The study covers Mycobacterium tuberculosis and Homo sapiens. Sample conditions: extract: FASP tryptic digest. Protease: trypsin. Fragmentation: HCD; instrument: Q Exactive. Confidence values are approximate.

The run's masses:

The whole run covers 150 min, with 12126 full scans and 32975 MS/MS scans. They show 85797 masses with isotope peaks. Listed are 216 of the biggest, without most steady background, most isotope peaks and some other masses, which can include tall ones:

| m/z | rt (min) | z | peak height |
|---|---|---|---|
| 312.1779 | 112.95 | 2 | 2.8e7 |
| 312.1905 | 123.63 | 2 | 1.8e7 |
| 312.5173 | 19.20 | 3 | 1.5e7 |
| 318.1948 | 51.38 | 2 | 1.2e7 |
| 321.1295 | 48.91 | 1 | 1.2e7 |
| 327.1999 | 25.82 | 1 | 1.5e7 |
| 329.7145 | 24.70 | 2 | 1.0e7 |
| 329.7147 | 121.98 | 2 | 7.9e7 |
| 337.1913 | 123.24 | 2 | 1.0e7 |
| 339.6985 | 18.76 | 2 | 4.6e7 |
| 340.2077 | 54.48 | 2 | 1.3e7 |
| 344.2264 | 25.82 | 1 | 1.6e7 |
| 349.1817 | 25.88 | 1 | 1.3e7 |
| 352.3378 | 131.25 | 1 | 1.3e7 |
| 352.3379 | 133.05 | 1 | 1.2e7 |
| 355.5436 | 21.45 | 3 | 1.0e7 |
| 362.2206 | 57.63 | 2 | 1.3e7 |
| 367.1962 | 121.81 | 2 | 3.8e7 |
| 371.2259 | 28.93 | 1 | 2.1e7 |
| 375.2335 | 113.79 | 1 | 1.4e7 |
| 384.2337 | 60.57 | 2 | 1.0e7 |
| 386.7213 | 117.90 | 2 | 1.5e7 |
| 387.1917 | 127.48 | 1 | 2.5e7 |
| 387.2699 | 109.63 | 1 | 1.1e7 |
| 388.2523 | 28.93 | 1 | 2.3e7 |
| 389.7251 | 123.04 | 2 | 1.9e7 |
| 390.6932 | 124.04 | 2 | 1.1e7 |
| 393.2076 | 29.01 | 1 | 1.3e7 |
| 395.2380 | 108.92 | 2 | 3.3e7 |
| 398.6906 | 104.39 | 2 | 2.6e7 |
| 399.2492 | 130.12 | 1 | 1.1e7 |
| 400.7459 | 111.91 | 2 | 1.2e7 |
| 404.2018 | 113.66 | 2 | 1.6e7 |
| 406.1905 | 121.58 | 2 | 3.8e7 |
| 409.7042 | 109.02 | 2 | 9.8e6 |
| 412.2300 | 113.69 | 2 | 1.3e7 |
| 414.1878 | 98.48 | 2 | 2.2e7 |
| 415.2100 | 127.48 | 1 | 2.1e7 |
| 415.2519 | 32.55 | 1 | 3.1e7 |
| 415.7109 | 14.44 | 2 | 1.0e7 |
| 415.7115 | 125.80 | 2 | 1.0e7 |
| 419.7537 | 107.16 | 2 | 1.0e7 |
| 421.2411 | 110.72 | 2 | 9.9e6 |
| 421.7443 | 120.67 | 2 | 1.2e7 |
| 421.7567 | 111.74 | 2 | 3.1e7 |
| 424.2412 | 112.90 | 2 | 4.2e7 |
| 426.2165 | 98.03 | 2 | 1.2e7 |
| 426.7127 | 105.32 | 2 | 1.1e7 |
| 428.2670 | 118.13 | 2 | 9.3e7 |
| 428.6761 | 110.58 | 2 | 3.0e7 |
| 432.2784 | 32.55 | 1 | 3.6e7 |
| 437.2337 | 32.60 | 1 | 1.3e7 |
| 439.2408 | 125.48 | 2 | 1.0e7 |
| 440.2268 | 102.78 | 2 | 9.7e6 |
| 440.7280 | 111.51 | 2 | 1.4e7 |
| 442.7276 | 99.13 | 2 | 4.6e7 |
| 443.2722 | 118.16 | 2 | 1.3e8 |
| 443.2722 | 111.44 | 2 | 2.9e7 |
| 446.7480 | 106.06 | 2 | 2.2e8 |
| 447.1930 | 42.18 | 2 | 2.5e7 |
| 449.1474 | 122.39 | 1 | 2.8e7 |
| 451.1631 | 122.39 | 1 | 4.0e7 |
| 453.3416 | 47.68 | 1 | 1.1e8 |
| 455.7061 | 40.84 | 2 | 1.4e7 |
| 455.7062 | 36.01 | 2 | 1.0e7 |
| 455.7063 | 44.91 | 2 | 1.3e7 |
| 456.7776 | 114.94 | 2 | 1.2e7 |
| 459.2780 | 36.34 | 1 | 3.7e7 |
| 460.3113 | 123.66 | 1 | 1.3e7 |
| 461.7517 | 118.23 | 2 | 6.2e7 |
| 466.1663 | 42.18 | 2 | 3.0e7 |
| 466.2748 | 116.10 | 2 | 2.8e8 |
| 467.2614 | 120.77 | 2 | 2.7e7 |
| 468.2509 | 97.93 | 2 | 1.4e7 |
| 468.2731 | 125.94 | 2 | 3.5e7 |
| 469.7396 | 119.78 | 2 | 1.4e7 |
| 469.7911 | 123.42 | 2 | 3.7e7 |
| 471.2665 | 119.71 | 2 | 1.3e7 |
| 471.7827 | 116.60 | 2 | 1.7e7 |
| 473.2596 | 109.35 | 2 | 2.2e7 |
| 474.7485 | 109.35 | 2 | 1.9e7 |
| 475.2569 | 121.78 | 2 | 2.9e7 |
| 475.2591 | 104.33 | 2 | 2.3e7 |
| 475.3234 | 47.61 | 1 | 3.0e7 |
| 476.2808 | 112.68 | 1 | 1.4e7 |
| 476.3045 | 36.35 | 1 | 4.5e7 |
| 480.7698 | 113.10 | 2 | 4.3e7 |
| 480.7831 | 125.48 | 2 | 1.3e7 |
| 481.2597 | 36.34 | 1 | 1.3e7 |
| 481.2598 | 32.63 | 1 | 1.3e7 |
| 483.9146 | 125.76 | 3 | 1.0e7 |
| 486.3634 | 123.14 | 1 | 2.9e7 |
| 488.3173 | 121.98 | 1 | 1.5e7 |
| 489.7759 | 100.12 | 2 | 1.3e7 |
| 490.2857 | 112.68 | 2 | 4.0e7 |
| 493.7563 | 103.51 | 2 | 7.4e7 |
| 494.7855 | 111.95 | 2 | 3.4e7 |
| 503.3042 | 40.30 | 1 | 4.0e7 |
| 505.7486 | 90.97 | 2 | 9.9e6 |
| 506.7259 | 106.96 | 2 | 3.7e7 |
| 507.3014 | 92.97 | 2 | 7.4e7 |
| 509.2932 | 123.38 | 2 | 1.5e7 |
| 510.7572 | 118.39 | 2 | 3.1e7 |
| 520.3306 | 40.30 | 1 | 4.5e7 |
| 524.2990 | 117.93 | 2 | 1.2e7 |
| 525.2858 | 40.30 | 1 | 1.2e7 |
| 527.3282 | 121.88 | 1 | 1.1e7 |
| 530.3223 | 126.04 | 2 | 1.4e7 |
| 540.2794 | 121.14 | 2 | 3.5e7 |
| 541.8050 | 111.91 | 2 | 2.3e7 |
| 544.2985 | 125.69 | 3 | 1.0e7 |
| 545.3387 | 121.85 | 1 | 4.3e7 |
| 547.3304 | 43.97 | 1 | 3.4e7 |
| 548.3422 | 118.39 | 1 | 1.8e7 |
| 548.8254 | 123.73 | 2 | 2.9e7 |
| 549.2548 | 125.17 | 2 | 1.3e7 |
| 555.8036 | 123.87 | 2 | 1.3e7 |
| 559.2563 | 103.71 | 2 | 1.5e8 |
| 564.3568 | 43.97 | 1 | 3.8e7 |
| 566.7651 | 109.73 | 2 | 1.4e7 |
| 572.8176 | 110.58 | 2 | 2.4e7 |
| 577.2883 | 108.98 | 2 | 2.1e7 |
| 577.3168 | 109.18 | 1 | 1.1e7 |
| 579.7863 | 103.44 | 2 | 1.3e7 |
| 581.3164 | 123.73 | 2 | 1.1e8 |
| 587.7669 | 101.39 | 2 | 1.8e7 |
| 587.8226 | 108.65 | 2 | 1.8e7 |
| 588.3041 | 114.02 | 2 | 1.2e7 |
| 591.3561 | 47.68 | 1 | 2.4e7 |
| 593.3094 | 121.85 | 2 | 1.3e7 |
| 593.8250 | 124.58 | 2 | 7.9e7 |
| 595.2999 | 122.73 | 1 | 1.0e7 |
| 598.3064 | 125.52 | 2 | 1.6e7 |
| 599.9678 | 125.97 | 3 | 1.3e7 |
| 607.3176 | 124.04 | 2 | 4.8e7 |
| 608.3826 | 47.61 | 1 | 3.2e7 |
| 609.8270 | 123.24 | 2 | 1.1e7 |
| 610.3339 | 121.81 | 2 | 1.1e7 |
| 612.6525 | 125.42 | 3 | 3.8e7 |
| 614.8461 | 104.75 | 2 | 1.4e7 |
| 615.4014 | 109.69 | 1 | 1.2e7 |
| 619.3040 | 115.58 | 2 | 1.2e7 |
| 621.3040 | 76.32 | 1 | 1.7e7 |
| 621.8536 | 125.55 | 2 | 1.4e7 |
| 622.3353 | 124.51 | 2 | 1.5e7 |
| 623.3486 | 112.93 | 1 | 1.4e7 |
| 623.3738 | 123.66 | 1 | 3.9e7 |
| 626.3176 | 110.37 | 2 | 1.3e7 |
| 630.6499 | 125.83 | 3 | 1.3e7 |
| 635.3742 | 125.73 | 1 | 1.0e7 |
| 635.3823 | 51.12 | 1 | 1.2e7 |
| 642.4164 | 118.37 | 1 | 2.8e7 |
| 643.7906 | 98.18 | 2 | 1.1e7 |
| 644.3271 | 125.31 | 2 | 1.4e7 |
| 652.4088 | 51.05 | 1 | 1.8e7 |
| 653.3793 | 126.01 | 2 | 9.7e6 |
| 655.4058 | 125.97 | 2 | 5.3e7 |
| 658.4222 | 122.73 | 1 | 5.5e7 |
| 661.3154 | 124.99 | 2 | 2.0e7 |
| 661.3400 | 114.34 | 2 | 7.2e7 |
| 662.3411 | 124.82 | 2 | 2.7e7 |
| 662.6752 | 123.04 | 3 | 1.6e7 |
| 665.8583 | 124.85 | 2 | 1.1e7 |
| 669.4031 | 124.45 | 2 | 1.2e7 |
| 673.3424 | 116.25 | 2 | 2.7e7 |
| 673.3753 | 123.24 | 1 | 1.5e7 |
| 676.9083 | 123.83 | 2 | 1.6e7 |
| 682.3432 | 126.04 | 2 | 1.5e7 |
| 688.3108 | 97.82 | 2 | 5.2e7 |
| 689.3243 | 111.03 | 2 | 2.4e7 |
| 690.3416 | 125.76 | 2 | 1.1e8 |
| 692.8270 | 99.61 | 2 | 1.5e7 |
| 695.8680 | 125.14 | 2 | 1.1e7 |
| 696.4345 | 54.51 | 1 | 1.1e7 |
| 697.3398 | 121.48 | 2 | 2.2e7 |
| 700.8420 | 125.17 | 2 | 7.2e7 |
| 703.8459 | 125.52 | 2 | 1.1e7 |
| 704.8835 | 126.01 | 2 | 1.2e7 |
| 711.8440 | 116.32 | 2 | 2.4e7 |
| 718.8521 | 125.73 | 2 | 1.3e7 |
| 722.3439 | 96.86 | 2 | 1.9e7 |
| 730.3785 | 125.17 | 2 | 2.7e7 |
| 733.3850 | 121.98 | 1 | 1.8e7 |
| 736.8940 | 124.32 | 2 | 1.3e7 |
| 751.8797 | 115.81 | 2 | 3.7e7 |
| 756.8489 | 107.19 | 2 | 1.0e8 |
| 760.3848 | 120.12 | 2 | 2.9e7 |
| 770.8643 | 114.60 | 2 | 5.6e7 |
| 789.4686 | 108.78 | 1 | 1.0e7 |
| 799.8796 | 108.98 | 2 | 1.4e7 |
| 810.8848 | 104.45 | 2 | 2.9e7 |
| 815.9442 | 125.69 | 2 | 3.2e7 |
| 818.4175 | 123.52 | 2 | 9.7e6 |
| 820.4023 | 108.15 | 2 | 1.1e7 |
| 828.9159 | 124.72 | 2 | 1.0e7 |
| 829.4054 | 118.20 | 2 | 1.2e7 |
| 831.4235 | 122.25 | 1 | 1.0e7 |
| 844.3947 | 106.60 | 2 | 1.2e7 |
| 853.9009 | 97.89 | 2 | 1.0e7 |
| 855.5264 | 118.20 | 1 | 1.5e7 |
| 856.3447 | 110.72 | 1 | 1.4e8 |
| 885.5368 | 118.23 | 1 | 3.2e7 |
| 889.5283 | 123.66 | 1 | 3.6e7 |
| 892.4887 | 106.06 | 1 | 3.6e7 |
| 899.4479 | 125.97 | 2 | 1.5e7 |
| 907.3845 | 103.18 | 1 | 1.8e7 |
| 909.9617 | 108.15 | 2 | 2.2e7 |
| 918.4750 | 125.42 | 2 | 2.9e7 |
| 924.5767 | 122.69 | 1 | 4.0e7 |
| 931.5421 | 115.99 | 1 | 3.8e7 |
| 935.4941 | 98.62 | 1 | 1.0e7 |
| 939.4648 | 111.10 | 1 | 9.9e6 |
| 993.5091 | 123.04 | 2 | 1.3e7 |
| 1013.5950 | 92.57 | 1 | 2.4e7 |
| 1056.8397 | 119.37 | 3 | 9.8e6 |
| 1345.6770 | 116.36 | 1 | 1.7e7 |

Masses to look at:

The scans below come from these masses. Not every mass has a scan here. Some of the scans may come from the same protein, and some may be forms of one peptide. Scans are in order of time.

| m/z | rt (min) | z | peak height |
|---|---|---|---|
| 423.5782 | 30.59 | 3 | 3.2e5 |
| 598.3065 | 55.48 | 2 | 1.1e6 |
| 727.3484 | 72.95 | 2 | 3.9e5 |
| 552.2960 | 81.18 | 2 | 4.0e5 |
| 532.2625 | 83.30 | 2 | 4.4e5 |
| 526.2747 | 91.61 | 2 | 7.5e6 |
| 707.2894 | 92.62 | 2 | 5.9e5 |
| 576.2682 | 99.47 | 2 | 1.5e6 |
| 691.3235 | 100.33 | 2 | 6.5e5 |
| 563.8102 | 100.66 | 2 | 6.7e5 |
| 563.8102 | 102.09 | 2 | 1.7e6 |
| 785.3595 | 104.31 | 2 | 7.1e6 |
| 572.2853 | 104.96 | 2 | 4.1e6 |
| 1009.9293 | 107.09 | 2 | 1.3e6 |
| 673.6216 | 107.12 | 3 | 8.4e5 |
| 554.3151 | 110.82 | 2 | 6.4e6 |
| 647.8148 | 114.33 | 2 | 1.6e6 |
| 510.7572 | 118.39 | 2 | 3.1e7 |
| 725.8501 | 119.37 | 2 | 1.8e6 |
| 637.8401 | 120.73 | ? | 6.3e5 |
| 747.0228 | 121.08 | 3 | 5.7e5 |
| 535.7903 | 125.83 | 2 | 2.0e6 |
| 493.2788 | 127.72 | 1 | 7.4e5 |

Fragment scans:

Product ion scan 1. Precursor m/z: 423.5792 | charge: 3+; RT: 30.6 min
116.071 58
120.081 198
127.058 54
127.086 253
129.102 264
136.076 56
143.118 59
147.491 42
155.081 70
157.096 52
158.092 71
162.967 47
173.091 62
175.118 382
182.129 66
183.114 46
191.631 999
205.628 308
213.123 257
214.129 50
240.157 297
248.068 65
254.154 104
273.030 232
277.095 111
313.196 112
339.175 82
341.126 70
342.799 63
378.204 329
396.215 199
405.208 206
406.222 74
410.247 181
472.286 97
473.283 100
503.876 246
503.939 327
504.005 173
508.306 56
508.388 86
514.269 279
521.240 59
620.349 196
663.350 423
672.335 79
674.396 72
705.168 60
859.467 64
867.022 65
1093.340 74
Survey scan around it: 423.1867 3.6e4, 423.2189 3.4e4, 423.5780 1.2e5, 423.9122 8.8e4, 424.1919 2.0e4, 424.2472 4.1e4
Matches: {"VRGPPVSC[Carbamidomethyl]IKR": "40%", "another sequence or form": "60%"}
Identified fragments:
mz,ion
120.081,b2-NH3^2+
158.092,y1-NH3
175.118,y1
205.628,b4^2+
254.154,b5^2+
313.196,b3
410.247,b4
663.350,y5
859.467,y7

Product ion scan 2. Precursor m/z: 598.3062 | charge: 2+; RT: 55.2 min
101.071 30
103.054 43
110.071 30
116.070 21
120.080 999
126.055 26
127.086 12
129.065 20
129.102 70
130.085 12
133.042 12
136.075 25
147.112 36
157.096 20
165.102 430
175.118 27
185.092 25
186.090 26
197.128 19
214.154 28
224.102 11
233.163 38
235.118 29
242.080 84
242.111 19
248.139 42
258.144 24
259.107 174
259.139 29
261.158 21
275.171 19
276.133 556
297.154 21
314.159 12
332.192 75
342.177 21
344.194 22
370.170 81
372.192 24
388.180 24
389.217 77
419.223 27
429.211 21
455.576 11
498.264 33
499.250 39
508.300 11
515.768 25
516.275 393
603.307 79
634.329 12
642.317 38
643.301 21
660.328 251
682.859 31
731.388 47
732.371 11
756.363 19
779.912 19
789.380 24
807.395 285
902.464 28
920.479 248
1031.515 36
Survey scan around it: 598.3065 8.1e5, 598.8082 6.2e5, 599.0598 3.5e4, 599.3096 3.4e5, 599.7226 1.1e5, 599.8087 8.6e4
Matches: {"FQLFGSPSGQK": "99%"}
Identified fragments:
mz,ion
101.071,immonium Q
120.080,immonium F
129.102,y1-H2O
130.085,y1-NH3
147.112,y1
157.096,SP-CO internal
185.092,SP internal
224.102,GSP-H2O internal
233.163,LF-CO internal
242.111,GSP internal
248.139,a2
258.144,y2-NH3
259.107,b2-NH3
261.158,LF internal
275.171,y2
276.133,b2
332.192,y3
370.170,PSGQ internal
372.192,b3-NH3
389.217,b3
419.223,y4
498.264,y5-H2O
499.250,y5-NH3
515.768,y10-H2O^2+
516.275,y5
603.307,y6
642.317,y7-H2O
643.301,y7-NH3
660.328,y7
789.380,y8-H2O
807.395,y8
902.464,y9-H2O
920.479,y9

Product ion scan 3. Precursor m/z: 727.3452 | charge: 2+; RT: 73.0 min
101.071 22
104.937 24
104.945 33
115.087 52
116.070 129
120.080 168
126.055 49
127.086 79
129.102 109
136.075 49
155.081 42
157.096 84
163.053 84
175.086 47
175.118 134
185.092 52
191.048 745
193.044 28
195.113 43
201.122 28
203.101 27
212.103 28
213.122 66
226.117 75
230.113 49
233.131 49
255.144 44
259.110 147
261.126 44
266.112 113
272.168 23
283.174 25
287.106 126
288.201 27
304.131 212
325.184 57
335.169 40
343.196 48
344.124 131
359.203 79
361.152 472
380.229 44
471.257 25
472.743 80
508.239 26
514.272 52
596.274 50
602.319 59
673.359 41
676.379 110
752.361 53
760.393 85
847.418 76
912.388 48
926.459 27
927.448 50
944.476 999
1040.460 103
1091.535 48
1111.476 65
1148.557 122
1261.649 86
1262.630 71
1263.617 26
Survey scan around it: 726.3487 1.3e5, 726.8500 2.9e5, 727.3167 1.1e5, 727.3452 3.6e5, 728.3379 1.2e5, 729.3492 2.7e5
Matches: {"[Carbamyl]-VSLAGAC[Carbamidomethyl]GVGGYGSR": "40%", "another sequence or form": "60%"}
Identified fragments:
mz,ion
115.087,a1
136.075,immonium Y
175.118,y1
212.103,b2-H2O
230.113,b2
325.184,b3-H2O
343.196,b3
471.257,b5
596.274,y6
752.361,y8
912.388,y9
1040.460,y11
1111.476,y12

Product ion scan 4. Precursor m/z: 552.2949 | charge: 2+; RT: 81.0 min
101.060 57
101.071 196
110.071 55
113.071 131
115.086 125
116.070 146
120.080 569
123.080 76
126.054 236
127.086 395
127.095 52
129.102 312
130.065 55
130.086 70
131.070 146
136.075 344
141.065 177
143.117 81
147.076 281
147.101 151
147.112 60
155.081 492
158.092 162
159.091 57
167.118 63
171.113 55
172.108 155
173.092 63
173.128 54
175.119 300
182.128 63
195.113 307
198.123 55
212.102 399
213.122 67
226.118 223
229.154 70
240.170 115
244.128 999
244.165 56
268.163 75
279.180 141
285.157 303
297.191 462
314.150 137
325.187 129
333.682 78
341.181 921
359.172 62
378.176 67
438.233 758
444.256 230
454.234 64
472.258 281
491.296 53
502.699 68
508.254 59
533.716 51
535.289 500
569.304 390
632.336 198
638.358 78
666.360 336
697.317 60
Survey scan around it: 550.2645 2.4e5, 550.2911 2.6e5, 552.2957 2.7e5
Matches: no reliable match

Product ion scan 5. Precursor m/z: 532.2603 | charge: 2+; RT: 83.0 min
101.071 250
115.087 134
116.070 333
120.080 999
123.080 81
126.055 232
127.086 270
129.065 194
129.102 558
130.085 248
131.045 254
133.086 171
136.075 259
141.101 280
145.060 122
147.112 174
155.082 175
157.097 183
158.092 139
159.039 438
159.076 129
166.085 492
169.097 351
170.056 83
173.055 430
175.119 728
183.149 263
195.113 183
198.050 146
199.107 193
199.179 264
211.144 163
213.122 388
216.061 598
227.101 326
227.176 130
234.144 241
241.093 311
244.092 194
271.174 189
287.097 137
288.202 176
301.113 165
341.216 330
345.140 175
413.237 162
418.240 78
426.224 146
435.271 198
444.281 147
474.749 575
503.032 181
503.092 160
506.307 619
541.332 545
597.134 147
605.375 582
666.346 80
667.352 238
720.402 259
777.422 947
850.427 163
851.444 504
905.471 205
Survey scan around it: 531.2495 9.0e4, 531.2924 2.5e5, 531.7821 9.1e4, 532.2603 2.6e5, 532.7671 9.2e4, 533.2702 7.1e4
Matches: {"[Carbamyl]-DGAGDVAFIR": "90%"}
Identified fragments:
mz,ion
120.080,immonium F
131.045,a1
158.092,y1-NH3
159.039,b1
175.119,y1
198.050,b2-H2O
216.061,b2
244.092,AGD internal
271.174,y2-NH3
287.097,b3
288.202,y2
301.113,GAGD internal
418.240,y3-NH3
435.271,y3
506.307,y4
605.375,y5
720.402,y6
777.422,y7
905.471,y9

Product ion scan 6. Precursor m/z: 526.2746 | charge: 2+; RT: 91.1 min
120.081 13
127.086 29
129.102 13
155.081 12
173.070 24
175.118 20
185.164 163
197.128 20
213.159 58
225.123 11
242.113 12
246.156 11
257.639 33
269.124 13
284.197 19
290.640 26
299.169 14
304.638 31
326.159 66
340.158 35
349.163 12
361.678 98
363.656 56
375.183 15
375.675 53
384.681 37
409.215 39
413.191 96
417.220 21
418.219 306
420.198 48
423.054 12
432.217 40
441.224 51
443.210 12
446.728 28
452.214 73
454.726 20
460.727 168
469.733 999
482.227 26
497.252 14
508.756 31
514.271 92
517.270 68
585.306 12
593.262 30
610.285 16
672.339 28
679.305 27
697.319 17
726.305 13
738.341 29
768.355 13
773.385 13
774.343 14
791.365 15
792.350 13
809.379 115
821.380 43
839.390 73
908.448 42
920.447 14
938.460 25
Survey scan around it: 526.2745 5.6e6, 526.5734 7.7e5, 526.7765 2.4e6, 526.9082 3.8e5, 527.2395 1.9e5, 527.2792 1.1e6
Matches: no peptide assigned

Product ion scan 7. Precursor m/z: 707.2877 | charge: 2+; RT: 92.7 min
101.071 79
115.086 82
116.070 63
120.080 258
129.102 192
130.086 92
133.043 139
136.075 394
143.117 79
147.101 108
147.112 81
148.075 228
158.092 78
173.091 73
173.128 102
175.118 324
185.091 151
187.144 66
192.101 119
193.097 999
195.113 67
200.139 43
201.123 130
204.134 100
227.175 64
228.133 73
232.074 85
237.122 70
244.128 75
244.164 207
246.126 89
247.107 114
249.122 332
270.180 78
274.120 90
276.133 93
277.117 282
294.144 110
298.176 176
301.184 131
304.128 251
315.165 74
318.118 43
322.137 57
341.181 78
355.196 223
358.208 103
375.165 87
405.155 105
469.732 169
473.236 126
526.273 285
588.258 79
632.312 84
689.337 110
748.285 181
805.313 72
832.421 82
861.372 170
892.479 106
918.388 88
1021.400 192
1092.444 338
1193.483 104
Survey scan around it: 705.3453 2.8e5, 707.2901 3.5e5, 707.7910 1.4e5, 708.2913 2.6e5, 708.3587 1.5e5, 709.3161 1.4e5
Matches: none found

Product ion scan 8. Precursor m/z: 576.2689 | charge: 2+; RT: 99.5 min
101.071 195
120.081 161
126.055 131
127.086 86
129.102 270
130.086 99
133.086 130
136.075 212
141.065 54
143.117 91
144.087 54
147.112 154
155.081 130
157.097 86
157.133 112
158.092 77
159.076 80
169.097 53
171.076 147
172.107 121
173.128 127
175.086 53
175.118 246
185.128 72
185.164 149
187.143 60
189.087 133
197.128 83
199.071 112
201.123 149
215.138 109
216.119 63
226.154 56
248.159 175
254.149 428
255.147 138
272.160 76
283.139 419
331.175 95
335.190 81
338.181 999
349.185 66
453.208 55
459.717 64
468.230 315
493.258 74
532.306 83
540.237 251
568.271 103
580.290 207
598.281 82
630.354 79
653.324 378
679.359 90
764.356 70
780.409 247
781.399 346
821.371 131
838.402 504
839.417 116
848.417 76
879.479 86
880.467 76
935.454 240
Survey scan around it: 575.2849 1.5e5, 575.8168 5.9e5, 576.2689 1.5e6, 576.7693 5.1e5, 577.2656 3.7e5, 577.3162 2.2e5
Matches: {"ESPGQLSDYR": "99%"}
Identified fragments:
mz,ion
101.071,immonium Q
127.086,PG-CO internal
136.075,immonium Y
155.081,PG internal
158.092,y1-NH3
173.128,LS-CO internal
175.118,y1
189.087,a2
199.071,b2-H2O
201.123,LS internal
283.139,PGQ internal
338.181,y2
453.208,y3
459.717,y8-NH3^2+
468.230,y8^2+
540.237,y4
598.281,PGQLSD internal
653.324,y5
764.356,y6-NH3
821.371,y7-NH3
838.402,y7
935.454,y8

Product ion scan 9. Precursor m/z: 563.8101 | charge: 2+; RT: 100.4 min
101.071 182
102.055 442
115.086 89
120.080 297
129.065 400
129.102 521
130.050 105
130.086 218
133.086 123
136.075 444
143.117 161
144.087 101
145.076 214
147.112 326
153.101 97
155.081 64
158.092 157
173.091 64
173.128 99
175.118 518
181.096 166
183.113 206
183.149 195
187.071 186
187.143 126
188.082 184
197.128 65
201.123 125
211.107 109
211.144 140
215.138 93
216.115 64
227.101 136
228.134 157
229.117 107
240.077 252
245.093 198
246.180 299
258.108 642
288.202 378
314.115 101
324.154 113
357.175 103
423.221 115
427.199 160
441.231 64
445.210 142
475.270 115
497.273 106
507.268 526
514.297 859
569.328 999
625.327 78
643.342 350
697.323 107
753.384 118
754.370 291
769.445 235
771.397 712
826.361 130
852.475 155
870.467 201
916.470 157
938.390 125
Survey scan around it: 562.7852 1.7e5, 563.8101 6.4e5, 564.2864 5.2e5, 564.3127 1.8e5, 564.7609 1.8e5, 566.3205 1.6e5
Matches: {"IPM[Oxidation]SIPPEVK": "99%"}
Identified fragments:
mz,ion
102.055,immonium E
129.102,y1-H2O
130.086,y1-NH3
147.112,y1
183.149,a2
211.144,b2
246.180,y2
324.154,PPE internal
423.221,PPEV internal
427.199,b4-H2O
445.210,b4
475.270,y9-CH4SO^2+
507.268,y9^2+
569.328,y5
769.445,y7
852.475,y8-CH4SO
916.470,y8

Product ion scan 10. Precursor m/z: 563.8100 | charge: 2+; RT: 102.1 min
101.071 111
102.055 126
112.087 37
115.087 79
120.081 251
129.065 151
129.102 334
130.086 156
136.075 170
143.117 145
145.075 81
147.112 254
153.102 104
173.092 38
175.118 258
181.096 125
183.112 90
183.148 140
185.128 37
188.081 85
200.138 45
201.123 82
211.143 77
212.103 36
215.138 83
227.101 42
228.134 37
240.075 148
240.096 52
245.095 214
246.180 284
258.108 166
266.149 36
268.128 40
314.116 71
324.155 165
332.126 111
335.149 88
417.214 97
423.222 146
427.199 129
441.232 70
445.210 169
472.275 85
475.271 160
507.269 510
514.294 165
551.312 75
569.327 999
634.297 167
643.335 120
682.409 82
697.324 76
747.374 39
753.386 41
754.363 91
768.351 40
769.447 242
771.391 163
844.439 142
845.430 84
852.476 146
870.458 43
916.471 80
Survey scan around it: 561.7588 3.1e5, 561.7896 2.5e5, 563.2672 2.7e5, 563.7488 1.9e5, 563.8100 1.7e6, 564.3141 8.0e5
Same precursor as scan 9, but 2 min later. Shared peaks include scan 9's b2, b4, y1, y2, y5, y7, y8 and y9^2+.
Matches: {"IPM[Oxidation]SIPPEVK": "99%"}
Identified fragments:
mz,ion
102.055,immonium E
129.102,y1-H2O
130.086,y1-NH3
147.112,y1
183.148,a2
211.143,b2
246.180,y2
314.116,PM[Oxidation]S-H2O internal
324.155,PPE internal
332.126,PM[Oxidation]S internal
417.214,a4
423.222,PPEV internal
427.199,b4-H2O
445.210,b4
472.275,y4
475.271,y9-CH4SO^2+
507.269,y9^2+
551.312,y5-H2O
569.327,y5
682.409,y6
769.447,y7
852.476,y8-CH4SO
916.471,y8

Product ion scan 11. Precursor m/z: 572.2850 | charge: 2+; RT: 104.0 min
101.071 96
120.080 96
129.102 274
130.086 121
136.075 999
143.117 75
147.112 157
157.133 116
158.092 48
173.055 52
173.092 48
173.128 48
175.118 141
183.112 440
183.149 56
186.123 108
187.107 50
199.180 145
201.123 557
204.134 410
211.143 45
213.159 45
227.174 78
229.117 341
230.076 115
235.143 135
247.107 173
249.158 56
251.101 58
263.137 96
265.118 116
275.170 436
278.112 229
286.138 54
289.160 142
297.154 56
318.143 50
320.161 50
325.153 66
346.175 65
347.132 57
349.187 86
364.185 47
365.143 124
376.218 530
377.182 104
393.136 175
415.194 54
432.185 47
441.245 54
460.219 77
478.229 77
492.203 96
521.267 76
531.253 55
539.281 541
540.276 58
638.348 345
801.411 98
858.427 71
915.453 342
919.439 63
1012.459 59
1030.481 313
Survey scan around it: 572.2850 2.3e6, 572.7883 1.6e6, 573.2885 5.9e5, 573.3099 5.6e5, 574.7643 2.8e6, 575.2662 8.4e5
Matches: {"LDGGYVYTAGK": "99%"}
Identified fragments:
mz,ion
129.102,y1-H2O
130.086,y1-NH3
136.075,immonium Y
147.112,y1
173.055,DG internal
173.092,TA internal
186.123,y2-H2O
187.107,y2-NH3
201.123,a2
204.134,y2
229.117,b2
230.076,DGG internal
235.143,YV-CO internal
247.107,YT-H2O internal
263.137,YV internal
265.118,YT internal
275.170,y3
278.112,GGY internal
286.138,b3
320.161,GYV internal
325.153,b4-H2O
346.175,VYT-H2O internal
364.185,VYT internal
376.218,y4
377.182,GGYV internal
393.136,DGGY internal
521.267,y5-H2O
539.281,y5
638.348,y6
801.411,y7
858.427,y8
915.453,y9
1012.459,y10-H2O
1030.481,y10

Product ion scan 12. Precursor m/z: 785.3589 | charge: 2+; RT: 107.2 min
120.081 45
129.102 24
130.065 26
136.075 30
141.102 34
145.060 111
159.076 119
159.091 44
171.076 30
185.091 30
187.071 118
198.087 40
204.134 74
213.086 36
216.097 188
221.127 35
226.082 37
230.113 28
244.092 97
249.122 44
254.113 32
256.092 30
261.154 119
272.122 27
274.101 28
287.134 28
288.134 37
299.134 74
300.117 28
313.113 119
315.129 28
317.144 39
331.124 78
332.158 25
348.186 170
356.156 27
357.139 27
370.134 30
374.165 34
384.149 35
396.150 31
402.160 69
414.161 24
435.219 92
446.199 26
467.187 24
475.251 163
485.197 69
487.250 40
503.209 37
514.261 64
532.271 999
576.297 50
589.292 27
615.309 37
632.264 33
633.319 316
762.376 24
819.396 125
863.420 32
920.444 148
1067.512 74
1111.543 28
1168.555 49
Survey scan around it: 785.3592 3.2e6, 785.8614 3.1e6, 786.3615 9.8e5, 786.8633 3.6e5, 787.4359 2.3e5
Matches: {"QGESTTFQSWPSSK": "70%", "QGESTFTQSWPSSK": "20%"}
Two adjacent residues could be the other way round.
Identified fragments, assuming the first:
mz,ion
120.081,immonium F
129.102,y1-H2O
159.091,immonium W
287.134,a3
315.129,b3
374.165,a4
384.149,b4-H2O
402.160,b4
485.197,b5-H2O
503.209,b5
819.396,y7
1067.512,y9
1168.555,y10

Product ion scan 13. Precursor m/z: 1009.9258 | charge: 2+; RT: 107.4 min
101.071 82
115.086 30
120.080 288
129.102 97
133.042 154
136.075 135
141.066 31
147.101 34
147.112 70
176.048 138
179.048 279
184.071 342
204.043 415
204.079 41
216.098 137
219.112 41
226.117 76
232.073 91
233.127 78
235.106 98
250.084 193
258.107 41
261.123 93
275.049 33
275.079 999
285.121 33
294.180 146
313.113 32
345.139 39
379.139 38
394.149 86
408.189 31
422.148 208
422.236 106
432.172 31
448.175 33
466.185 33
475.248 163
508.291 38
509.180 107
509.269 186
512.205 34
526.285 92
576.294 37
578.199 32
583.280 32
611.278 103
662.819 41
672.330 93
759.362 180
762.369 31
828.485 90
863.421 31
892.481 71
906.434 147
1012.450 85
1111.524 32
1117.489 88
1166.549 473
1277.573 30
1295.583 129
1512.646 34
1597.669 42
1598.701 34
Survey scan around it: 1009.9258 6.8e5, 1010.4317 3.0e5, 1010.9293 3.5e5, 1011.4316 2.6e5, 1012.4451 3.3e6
Matches: {"[Carbamyl]-C[Carbamidomethyl]AFSSQEPYFSYSGAFK": "90%"}
Identified fragments:
mz,ion
101.071,immonium Q
120.080,immonium F
129.102,y1-H2O
133.042,immonium C(cam)
136.075,immonium Y
147.112,y1
176.048,a1
204.043,b1
216.098,SQ internal
219.112,AF internal
233.127,PY-CO internal
235.106,FS internal
258.107,QE internal
261.123,PY internal
275.079,b2
294.180,y2
345.139,SQE internal
394.149,a3
408.189,PYF internal
422.148,b3
422.236,y4
432.172,SSQE internal
509.180,b4
509.269,y5
578.199,b5-H2O
672.330,y6
759.362,y7
906.434,y8
1166.549,y10
1277.573,y11-H2O
1295.583,y11

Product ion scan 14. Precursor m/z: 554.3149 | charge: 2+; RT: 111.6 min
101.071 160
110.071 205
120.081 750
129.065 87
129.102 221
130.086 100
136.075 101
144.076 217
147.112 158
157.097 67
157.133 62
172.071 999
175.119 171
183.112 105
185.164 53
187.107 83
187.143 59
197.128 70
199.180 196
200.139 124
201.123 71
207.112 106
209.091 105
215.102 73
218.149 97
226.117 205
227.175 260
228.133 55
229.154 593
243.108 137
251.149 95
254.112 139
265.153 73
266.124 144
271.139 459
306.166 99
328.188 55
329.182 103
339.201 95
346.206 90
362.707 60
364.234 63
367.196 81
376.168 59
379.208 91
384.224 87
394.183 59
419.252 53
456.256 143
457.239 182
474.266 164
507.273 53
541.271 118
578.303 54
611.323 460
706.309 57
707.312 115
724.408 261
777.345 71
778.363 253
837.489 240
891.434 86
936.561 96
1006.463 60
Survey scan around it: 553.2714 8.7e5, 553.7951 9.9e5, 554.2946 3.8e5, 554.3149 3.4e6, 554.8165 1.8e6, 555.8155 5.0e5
Matches: {"[Carbamyl]-QVLLHQQAK": "90%"}
Identified fragments:
mz,ion
101.071,immonium Q
110.071,immonium H
129.102,y1-H2O
130.086,y1-NH3
144.076,a1
147.112,y1
172.071,b1
199.180,LL-CO internal
200.139,y2-H2O
201.123,y2-NH3
218.149,y2
227.175,LL internal
251.149,LH internal
254.112,b2-NH3
266.124,HQ internal
271.139,b2
306.166,y5^2+
329.182,y3-NH3
346.206,y3
362.707,y6^2+
364.234,LLH internal
367.196,b3-NH3
379.208,LHQ internal
384.224,b3
394.183,HQQ internal
419.252,y7^2+
456.256,y4-H2O
457.239,y4-NH3
474.266,y4
611.323,y5
724.408,y6
837.489,y7
936.561,y8

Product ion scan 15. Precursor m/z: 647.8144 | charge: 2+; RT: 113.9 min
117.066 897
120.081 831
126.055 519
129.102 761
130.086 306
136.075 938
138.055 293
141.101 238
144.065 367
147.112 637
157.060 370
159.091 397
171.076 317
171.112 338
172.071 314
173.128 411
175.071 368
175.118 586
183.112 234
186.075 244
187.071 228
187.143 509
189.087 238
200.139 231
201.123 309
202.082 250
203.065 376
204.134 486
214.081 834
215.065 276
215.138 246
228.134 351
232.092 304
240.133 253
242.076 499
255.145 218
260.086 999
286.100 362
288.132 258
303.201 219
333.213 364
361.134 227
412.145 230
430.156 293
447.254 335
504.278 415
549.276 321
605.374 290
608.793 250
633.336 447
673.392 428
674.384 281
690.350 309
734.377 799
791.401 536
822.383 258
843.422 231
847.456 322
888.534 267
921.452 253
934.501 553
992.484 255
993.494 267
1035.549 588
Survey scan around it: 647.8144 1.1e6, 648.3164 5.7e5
Matches: {"[Carbamidomethyl]-SDTSLTWNSVK": "55%", "SD[Carbamidomethyl]TSLTWNSVK": "15%", "another sequence or form": "30%"}
The site of the modification is ambiguous.
Identified fragments, assuming the first:
mz,ion
117.066,a1
129.102,y1-H2O
130.086,y1-NH3
147.112,y1
159.091,immonium W
232.092,a2
242.076,b2-H2O
260.086,b2
333.213,y3
361.134,b3
430.156,b4-H2O
447.254,y4
633.336,y5
734.377,y6
847.456,y7
934.501,y8
1035.549,y9

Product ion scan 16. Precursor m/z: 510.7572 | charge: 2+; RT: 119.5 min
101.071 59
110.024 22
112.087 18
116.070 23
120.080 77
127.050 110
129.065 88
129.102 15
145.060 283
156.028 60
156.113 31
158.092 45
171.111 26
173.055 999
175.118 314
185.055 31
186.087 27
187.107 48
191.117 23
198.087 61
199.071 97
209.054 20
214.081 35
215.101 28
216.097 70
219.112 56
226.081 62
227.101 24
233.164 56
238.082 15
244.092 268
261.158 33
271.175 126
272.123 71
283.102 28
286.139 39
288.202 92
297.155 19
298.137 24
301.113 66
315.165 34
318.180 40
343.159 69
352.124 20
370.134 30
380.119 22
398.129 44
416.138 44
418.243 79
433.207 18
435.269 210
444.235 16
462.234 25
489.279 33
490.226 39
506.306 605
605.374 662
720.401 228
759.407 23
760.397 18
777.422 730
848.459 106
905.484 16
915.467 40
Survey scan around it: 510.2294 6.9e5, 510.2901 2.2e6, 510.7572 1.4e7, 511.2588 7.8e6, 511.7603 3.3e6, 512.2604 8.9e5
Relative to scan 5, the neutral mass is about 43.01 Da lighter. Shared peaks include scan 5's y1, y2, y3, y4, y5, y6, y7 and y9. Moved by the same mass: scan 5's b2 to 173.055, b3 to 244.092.
Matches: {"DGAGDVAFIR": "99%"}
Identified fragments:
mz,ion
101.071,GA-CO internal
112.087,immonium R-NH3
120.080,immonium F
129.065,GA internal
145.060,a2
158.092,y1-NH3
171.111,VA internal
173.055,b2
175.118,y1
186.087,GAG internal
187.107,DV-CO internal
191.117,AF-CO internal
215.101,DV internal
216.097,a3
219.112,AF internal
226.081,b3-H2O
233.164,FI-CO internal
244.092,b3
261.158,FI internal
271.175,y2-NH3
272.123,GDV internal
283.102,b4-H2O
286.139,DVA internal
288.202,y2
301.113,b4
318.180,VAF internal
343.159,AGDV internal
398.129,b5-H2O
416.138,b5
418.243,y3-NH3
433.207,DVAF internal
435.269,y3
444.235,y9-H2O^2+
489.279,y4-NH3
506.306,y4
605.374,y5
720.401,y6
759.407,y7-H2O
760.397,y7-NH3
777.422,y7
848.459,y8
905.484,y9

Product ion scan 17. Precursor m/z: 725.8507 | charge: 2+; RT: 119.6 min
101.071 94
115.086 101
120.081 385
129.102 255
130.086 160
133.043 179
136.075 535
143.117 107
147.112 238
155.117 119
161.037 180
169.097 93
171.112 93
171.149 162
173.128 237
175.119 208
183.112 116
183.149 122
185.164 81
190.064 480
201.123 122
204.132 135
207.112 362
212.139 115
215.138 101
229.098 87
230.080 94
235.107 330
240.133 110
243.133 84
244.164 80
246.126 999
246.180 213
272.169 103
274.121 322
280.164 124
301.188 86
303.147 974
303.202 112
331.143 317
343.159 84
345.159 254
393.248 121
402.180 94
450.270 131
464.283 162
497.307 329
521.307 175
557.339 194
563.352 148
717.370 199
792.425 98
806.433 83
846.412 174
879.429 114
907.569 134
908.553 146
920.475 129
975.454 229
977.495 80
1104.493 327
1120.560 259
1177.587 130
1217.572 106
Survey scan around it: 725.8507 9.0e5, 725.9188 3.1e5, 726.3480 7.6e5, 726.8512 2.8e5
Matches: {"C[Carbamidomethyl]LAE[Carbamidomethyl]NAGDVAFVK": "35%", "C[Carbamidomethyl]LAENAGD[Carbamidomethyl]VAFVK": "15%", "[Carbamidomethyl]-C[Carbamidomethyl]LAENAGDVAFVK": "15%", "another sequence or form": "35%"}
The site of the modification is ambiguous.
Identified fragments, assuming the first:
mz,ion
120.081,immonium F
129.102,y1-H2O
130.086,y1-NH3
133.043,a1
147.112,y1
246.126,a2
246.180,y2
274.121,b2
343.159,AGDV internal
345.159,b3
393.248,y3
464.283,y4
563.352,y5
806.433,y8
920.475,y9
1177.587,y11

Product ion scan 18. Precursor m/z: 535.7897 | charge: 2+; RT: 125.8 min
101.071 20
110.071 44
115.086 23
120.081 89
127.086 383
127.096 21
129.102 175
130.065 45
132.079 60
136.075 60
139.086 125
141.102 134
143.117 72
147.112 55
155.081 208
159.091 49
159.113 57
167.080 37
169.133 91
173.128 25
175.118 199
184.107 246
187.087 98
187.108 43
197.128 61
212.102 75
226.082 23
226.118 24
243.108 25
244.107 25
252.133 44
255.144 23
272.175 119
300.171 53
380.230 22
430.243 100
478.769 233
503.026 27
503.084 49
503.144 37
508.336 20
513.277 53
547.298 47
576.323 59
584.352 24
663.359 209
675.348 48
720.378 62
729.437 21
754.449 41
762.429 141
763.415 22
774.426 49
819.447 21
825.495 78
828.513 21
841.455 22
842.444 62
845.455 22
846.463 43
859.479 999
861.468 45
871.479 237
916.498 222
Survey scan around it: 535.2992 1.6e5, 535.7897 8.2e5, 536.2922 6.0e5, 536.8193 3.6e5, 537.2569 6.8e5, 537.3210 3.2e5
Matches: no confident match

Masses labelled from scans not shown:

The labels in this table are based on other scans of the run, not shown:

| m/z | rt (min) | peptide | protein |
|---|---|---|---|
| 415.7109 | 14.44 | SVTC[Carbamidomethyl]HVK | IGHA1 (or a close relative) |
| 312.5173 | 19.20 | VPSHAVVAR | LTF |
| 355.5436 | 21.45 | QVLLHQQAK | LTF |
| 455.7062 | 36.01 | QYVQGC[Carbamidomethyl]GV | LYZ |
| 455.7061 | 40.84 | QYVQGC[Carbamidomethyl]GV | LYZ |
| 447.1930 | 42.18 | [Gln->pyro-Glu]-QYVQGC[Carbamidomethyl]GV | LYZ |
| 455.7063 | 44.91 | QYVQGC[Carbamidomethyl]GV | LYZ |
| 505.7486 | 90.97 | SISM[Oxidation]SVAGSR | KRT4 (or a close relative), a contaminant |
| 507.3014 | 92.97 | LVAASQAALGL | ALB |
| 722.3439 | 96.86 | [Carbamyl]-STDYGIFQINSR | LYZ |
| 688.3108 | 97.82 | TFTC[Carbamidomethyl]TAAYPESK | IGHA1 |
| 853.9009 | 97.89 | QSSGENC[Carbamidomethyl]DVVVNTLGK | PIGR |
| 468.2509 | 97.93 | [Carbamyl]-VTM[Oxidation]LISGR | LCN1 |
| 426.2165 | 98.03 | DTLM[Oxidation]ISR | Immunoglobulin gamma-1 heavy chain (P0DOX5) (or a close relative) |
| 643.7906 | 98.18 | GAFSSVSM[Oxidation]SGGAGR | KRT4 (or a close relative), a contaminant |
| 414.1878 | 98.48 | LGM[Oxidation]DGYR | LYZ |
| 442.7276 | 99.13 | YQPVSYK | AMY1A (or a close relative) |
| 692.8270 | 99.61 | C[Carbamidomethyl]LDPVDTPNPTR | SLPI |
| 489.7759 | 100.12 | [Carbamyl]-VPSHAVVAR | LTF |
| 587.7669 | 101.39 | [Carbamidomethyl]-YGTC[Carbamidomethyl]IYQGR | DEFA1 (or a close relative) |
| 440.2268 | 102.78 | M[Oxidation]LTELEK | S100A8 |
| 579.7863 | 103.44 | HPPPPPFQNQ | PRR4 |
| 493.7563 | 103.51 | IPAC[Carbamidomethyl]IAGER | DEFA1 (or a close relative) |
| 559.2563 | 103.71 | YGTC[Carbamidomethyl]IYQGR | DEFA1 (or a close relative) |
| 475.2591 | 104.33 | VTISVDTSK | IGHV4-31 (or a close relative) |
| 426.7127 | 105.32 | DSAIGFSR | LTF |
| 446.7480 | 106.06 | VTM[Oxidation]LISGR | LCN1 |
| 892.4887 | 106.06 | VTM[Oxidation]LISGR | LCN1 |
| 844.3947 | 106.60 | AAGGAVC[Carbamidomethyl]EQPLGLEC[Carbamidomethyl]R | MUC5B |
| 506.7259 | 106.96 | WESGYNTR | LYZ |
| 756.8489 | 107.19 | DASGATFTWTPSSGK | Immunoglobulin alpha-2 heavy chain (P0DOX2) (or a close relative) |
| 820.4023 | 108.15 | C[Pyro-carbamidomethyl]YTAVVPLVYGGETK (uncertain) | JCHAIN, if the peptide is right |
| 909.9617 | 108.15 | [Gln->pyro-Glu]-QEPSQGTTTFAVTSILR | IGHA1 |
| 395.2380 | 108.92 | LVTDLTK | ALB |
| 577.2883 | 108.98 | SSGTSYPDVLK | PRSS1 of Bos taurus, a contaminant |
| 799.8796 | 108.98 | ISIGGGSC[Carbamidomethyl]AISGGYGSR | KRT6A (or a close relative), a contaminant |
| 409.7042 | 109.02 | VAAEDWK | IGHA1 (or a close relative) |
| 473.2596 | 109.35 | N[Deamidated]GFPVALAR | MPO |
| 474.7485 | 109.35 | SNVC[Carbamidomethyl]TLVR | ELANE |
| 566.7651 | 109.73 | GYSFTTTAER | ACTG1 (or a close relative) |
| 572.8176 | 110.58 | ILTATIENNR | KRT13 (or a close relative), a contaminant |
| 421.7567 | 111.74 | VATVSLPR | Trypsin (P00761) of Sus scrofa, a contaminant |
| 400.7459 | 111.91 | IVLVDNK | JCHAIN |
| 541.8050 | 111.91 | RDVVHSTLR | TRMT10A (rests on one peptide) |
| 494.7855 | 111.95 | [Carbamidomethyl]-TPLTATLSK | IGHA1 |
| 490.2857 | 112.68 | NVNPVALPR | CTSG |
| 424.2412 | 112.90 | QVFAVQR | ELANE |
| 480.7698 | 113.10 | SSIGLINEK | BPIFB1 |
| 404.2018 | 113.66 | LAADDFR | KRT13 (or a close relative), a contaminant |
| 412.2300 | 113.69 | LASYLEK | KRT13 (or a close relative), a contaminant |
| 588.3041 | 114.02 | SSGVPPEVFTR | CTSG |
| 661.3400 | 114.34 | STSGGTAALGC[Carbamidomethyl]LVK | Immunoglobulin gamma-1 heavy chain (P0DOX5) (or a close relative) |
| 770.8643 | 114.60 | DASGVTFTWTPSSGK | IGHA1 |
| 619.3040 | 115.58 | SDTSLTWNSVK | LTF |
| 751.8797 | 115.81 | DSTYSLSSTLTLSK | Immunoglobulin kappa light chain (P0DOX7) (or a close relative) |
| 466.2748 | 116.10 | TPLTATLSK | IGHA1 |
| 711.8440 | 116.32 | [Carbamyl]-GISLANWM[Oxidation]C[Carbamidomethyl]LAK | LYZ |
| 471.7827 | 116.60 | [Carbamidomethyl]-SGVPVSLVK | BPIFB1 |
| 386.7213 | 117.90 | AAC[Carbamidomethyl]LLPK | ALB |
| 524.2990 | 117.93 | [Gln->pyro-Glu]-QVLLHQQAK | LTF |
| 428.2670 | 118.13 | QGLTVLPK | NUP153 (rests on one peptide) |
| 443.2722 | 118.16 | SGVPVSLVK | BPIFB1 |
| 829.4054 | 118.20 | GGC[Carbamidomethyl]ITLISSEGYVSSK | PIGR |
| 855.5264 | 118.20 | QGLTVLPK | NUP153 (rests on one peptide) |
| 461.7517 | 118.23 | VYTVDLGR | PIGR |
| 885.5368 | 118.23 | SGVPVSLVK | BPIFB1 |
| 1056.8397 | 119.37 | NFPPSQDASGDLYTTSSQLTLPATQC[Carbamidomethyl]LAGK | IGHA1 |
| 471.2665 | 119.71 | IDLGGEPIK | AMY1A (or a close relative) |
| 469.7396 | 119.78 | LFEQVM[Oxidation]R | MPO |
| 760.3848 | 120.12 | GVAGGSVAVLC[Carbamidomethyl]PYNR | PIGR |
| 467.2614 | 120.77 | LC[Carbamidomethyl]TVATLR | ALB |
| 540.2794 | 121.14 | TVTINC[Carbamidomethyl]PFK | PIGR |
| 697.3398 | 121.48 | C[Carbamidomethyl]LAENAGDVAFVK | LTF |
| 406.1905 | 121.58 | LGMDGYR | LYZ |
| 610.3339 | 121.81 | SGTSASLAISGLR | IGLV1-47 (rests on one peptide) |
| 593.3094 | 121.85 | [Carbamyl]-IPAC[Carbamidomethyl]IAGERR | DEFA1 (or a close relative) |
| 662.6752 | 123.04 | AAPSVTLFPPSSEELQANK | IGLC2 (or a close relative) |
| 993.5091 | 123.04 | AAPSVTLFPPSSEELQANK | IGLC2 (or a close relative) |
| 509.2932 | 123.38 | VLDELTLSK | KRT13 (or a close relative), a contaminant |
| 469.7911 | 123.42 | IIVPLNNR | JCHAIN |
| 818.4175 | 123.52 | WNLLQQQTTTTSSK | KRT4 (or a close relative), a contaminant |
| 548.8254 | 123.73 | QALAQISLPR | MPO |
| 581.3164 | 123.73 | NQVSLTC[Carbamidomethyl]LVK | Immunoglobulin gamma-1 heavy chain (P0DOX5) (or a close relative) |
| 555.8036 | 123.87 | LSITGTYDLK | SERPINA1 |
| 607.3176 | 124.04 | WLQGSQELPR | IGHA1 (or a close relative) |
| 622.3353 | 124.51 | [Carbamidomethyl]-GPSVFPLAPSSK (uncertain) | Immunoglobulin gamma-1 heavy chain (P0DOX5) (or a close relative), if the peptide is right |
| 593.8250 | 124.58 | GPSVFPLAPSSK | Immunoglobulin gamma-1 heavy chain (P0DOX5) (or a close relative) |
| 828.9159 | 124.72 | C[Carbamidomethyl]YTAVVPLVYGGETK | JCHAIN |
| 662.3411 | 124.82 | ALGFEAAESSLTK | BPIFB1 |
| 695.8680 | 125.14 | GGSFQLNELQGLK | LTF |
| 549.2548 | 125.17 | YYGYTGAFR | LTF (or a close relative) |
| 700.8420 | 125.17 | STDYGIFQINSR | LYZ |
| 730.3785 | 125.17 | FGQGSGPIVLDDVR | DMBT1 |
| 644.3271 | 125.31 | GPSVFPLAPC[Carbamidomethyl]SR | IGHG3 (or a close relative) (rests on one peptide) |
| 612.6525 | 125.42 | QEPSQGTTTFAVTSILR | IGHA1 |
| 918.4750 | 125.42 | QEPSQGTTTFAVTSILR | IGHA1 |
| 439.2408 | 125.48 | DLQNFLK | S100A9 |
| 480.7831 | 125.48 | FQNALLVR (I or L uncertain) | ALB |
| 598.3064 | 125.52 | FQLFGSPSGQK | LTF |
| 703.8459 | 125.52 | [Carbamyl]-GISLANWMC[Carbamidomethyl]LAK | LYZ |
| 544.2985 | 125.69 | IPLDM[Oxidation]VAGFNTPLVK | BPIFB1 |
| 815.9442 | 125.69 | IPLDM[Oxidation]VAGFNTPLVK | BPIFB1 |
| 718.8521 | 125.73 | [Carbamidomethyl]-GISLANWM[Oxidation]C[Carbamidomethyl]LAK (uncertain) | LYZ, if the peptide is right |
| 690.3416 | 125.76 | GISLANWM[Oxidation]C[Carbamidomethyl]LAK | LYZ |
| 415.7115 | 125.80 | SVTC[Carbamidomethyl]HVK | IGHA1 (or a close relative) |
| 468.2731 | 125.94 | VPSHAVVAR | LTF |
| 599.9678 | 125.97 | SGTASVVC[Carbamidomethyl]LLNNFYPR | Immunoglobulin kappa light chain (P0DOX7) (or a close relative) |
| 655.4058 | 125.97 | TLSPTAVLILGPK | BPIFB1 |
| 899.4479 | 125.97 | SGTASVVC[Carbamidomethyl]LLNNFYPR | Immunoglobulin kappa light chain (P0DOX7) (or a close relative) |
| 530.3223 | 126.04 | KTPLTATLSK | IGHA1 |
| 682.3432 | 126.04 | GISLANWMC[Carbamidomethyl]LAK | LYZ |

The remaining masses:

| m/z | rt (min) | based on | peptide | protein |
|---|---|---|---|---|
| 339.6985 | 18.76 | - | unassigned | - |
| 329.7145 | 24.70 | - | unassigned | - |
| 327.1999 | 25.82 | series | likely a PEG-type polymer or detergent, in a series with steps of C2H4O | - |
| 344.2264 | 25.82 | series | likely a PEG-type polymer or detergent, in a series with steps of C2H4O | - |
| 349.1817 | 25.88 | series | likely a PEG-type polymer or detergent, in a series with steps of C2H4O | - |
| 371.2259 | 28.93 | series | likely a PEG-type polymer or detergent, in a series with steps of C2H4O | - |
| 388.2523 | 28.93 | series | likely a PEG-type polymer or detergent, in a series with steps of C2H4O | - |
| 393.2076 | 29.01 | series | likely a PEG-type polymer or detergent, in a series with steps of C2H4O | - |
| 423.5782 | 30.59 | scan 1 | VRGPPVSC[Carbamidomethyl]IKR (only a guess) | LTF, if the peptide is right |
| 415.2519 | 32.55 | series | likely a PEG-type polymer or detergent, in a series with steps of C2H4O | - |
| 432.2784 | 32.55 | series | likely a PEG-type polymer or detergent, in a series with steps of C2H4O | - |
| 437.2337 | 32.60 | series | likely a PEG-type polymer or detergent, in a series with steps of C2H4O | - |
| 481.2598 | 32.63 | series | likely a PEG-type polymer or detergent, in a series with steps of C2H4O | - |
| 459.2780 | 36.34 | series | likely a PEG-type polymer or detergent, in a series with steps of C2H4O | - |
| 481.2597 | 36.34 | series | likely a PEG-type polymer or detergent, in a series with steps of C2H4O | - |
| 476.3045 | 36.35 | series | likely a PEG-type polymer or detergent, in a series with steps of C2H4O | - |
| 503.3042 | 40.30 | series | likely a PEG-type polymer or detergent, in a series with steps of C2H4O | - |
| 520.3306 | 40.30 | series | likely a PEG-type polymer or detergent, in a series with steps of C2H4O | - |
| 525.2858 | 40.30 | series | likely a PEG-type polymer or detergent, in a series with steps of C2H4O | - |
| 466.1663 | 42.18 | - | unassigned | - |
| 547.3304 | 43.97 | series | likely a PEG-type polymer or detergent, in a series with steps of C2H4O | - |
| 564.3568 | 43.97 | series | likely a PEG-type polymer or detergent, in a series with steps of C2H4O | - |
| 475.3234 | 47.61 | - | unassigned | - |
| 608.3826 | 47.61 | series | likely a PEG-type polymer or detergent, in a series with steps of C2H4O | - |
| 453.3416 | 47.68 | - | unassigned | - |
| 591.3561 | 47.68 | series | likely a PEG-type polymer or detergent, in a series with steps of C2H4O | - |
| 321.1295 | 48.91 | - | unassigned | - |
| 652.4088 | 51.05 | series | likely a PEG-type polymer or detergent, in a series with steps of C2H4O | - |
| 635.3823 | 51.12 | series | likely a PEG-type polymer or detergent, in a series with steps of C2H4O | - |
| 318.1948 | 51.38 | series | likely a PEG-type polymer or detergent, in a series with steps of C2H4O | - |
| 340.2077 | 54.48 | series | likely a PEG-type polymer or detergent, in a series with steps of C2H4O | - |
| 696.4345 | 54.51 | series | likely a PEG-type polymer or detergent, in a series with steps of C2H4O | - |
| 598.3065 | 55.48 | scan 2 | FQLFGSPSGQK | LTF |
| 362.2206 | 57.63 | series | likely a PEG-type polymer or detergent, in a series with steps of C2H4O | - |
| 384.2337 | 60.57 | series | likely a PEG-type polymer or detergent, in a series with steps of C2H4O | - |
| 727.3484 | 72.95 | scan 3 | [Carbamyl]-VSLAGAC[Carbamidomethyl]GVGGYGSR (only a guess) | KRT5 (or a close relative), a contaminant, if the peptide is right |
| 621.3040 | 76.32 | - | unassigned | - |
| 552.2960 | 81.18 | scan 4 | unassigned | - |
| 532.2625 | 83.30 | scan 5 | [Carbamyl]-DGAGDVAFIR | LTF |
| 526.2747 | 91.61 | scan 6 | unassigned | - |
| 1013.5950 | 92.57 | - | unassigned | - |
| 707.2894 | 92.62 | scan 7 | unassigned | - |
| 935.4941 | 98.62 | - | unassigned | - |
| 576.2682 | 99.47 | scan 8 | ESPGQLSDYR | LEG1 |
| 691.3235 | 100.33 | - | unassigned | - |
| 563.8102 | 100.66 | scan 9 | IPM[Oxidation]SIPPEVK | SERPINA1 |
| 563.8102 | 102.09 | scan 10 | IPM[Oxidation]SIPPEVK | SERPINA1 |
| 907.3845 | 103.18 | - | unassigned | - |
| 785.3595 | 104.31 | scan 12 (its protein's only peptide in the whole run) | QGESTTFQSWPSSK (uncertain) | MUC12, if the peptide is right (rests on one peptide) |
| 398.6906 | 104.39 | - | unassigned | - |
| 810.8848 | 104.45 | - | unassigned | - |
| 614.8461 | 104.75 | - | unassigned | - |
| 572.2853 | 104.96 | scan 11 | LDGGYVYTAGK | LTF |
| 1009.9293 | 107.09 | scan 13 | [Carbamyl]-C[Carbamidomethyl]AFSSQEPYFSYSGAFK | LTF |
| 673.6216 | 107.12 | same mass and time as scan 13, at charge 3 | [Carbamyl]-C[Carbamidomethyl]AFSSQEPYFSYSGAFK | LTF |
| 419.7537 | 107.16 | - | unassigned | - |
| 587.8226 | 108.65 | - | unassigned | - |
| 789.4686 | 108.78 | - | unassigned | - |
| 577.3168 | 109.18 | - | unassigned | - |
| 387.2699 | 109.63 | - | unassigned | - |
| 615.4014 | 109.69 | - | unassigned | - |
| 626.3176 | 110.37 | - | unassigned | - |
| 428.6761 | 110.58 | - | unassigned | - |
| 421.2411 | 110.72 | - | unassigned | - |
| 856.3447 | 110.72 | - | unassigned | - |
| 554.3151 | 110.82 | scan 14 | [Carbamyl]-QVLLHQQAK | LTF |
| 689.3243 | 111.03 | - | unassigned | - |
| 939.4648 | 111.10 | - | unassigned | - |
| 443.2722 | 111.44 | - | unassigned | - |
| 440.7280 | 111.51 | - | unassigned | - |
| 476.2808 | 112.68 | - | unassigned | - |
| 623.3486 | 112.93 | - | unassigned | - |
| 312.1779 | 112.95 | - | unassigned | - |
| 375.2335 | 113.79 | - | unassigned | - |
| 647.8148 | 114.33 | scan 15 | [Carbamidomethyl]-SDTSLTWNSVK (uncertain) | LTF, if the peptide is right |
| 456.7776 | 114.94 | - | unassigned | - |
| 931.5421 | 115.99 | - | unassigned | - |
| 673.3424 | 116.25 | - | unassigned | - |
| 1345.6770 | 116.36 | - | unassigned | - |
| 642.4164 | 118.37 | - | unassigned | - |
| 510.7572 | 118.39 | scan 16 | DGAGDVAFIR | LTF |
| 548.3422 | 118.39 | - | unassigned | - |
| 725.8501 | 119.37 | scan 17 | C[Carbamidomethyl]LAE[Carbamidomethyl]NAGDVAFVK (only a guess) | LTF, if the peptide is right |
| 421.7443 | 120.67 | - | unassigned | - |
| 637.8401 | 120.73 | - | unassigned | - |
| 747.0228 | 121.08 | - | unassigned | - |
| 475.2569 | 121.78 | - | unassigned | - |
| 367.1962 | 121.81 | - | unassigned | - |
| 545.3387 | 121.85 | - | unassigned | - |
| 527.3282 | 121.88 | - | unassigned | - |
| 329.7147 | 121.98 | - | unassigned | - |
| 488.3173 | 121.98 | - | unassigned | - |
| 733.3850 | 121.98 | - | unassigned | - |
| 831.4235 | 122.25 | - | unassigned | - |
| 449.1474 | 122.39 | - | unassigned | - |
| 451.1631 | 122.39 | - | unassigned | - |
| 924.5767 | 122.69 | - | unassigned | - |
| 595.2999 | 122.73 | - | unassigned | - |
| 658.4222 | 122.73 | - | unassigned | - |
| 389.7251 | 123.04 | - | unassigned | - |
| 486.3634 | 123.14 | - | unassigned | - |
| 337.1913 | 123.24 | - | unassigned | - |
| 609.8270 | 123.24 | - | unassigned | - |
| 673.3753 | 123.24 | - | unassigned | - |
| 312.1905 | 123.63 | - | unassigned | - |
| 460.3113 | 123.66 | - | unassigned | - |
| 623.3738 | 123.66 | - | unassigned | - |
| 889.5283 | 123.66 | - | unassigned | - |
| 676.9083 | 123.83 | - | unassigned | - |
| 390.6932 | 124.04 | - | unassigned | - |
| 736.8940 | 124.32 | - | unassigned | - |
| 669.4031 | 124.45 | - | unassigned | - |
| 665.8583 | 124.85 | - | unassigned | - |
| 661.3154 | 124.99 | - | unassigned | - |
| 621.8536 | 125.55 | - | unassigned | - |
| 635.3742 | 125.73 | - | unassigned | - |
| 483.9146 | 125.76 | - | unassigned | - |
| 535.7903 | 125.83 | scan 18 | unassigned | - |
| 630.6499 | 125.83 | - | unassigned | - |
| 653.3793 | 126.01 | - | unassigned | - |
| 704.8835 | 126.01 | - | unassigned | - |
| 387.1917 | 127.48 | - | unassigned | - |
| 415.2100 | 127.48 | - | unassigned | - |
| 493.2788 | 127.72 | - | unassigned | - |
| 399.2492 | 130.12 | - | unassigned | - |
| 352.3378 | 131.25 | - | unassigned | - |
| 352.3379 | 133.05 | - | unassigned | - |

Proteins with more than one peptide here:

- Scans 2, 5, 11, 13, 14 and 16: 5 peptides of Lactotransferrin (LTF, P02788). These scans cover residues 200-216, 220-229, 305-315, 413-423 and 630-638 of its 710 residues. Scans 1, 15 and 17 may belong here too.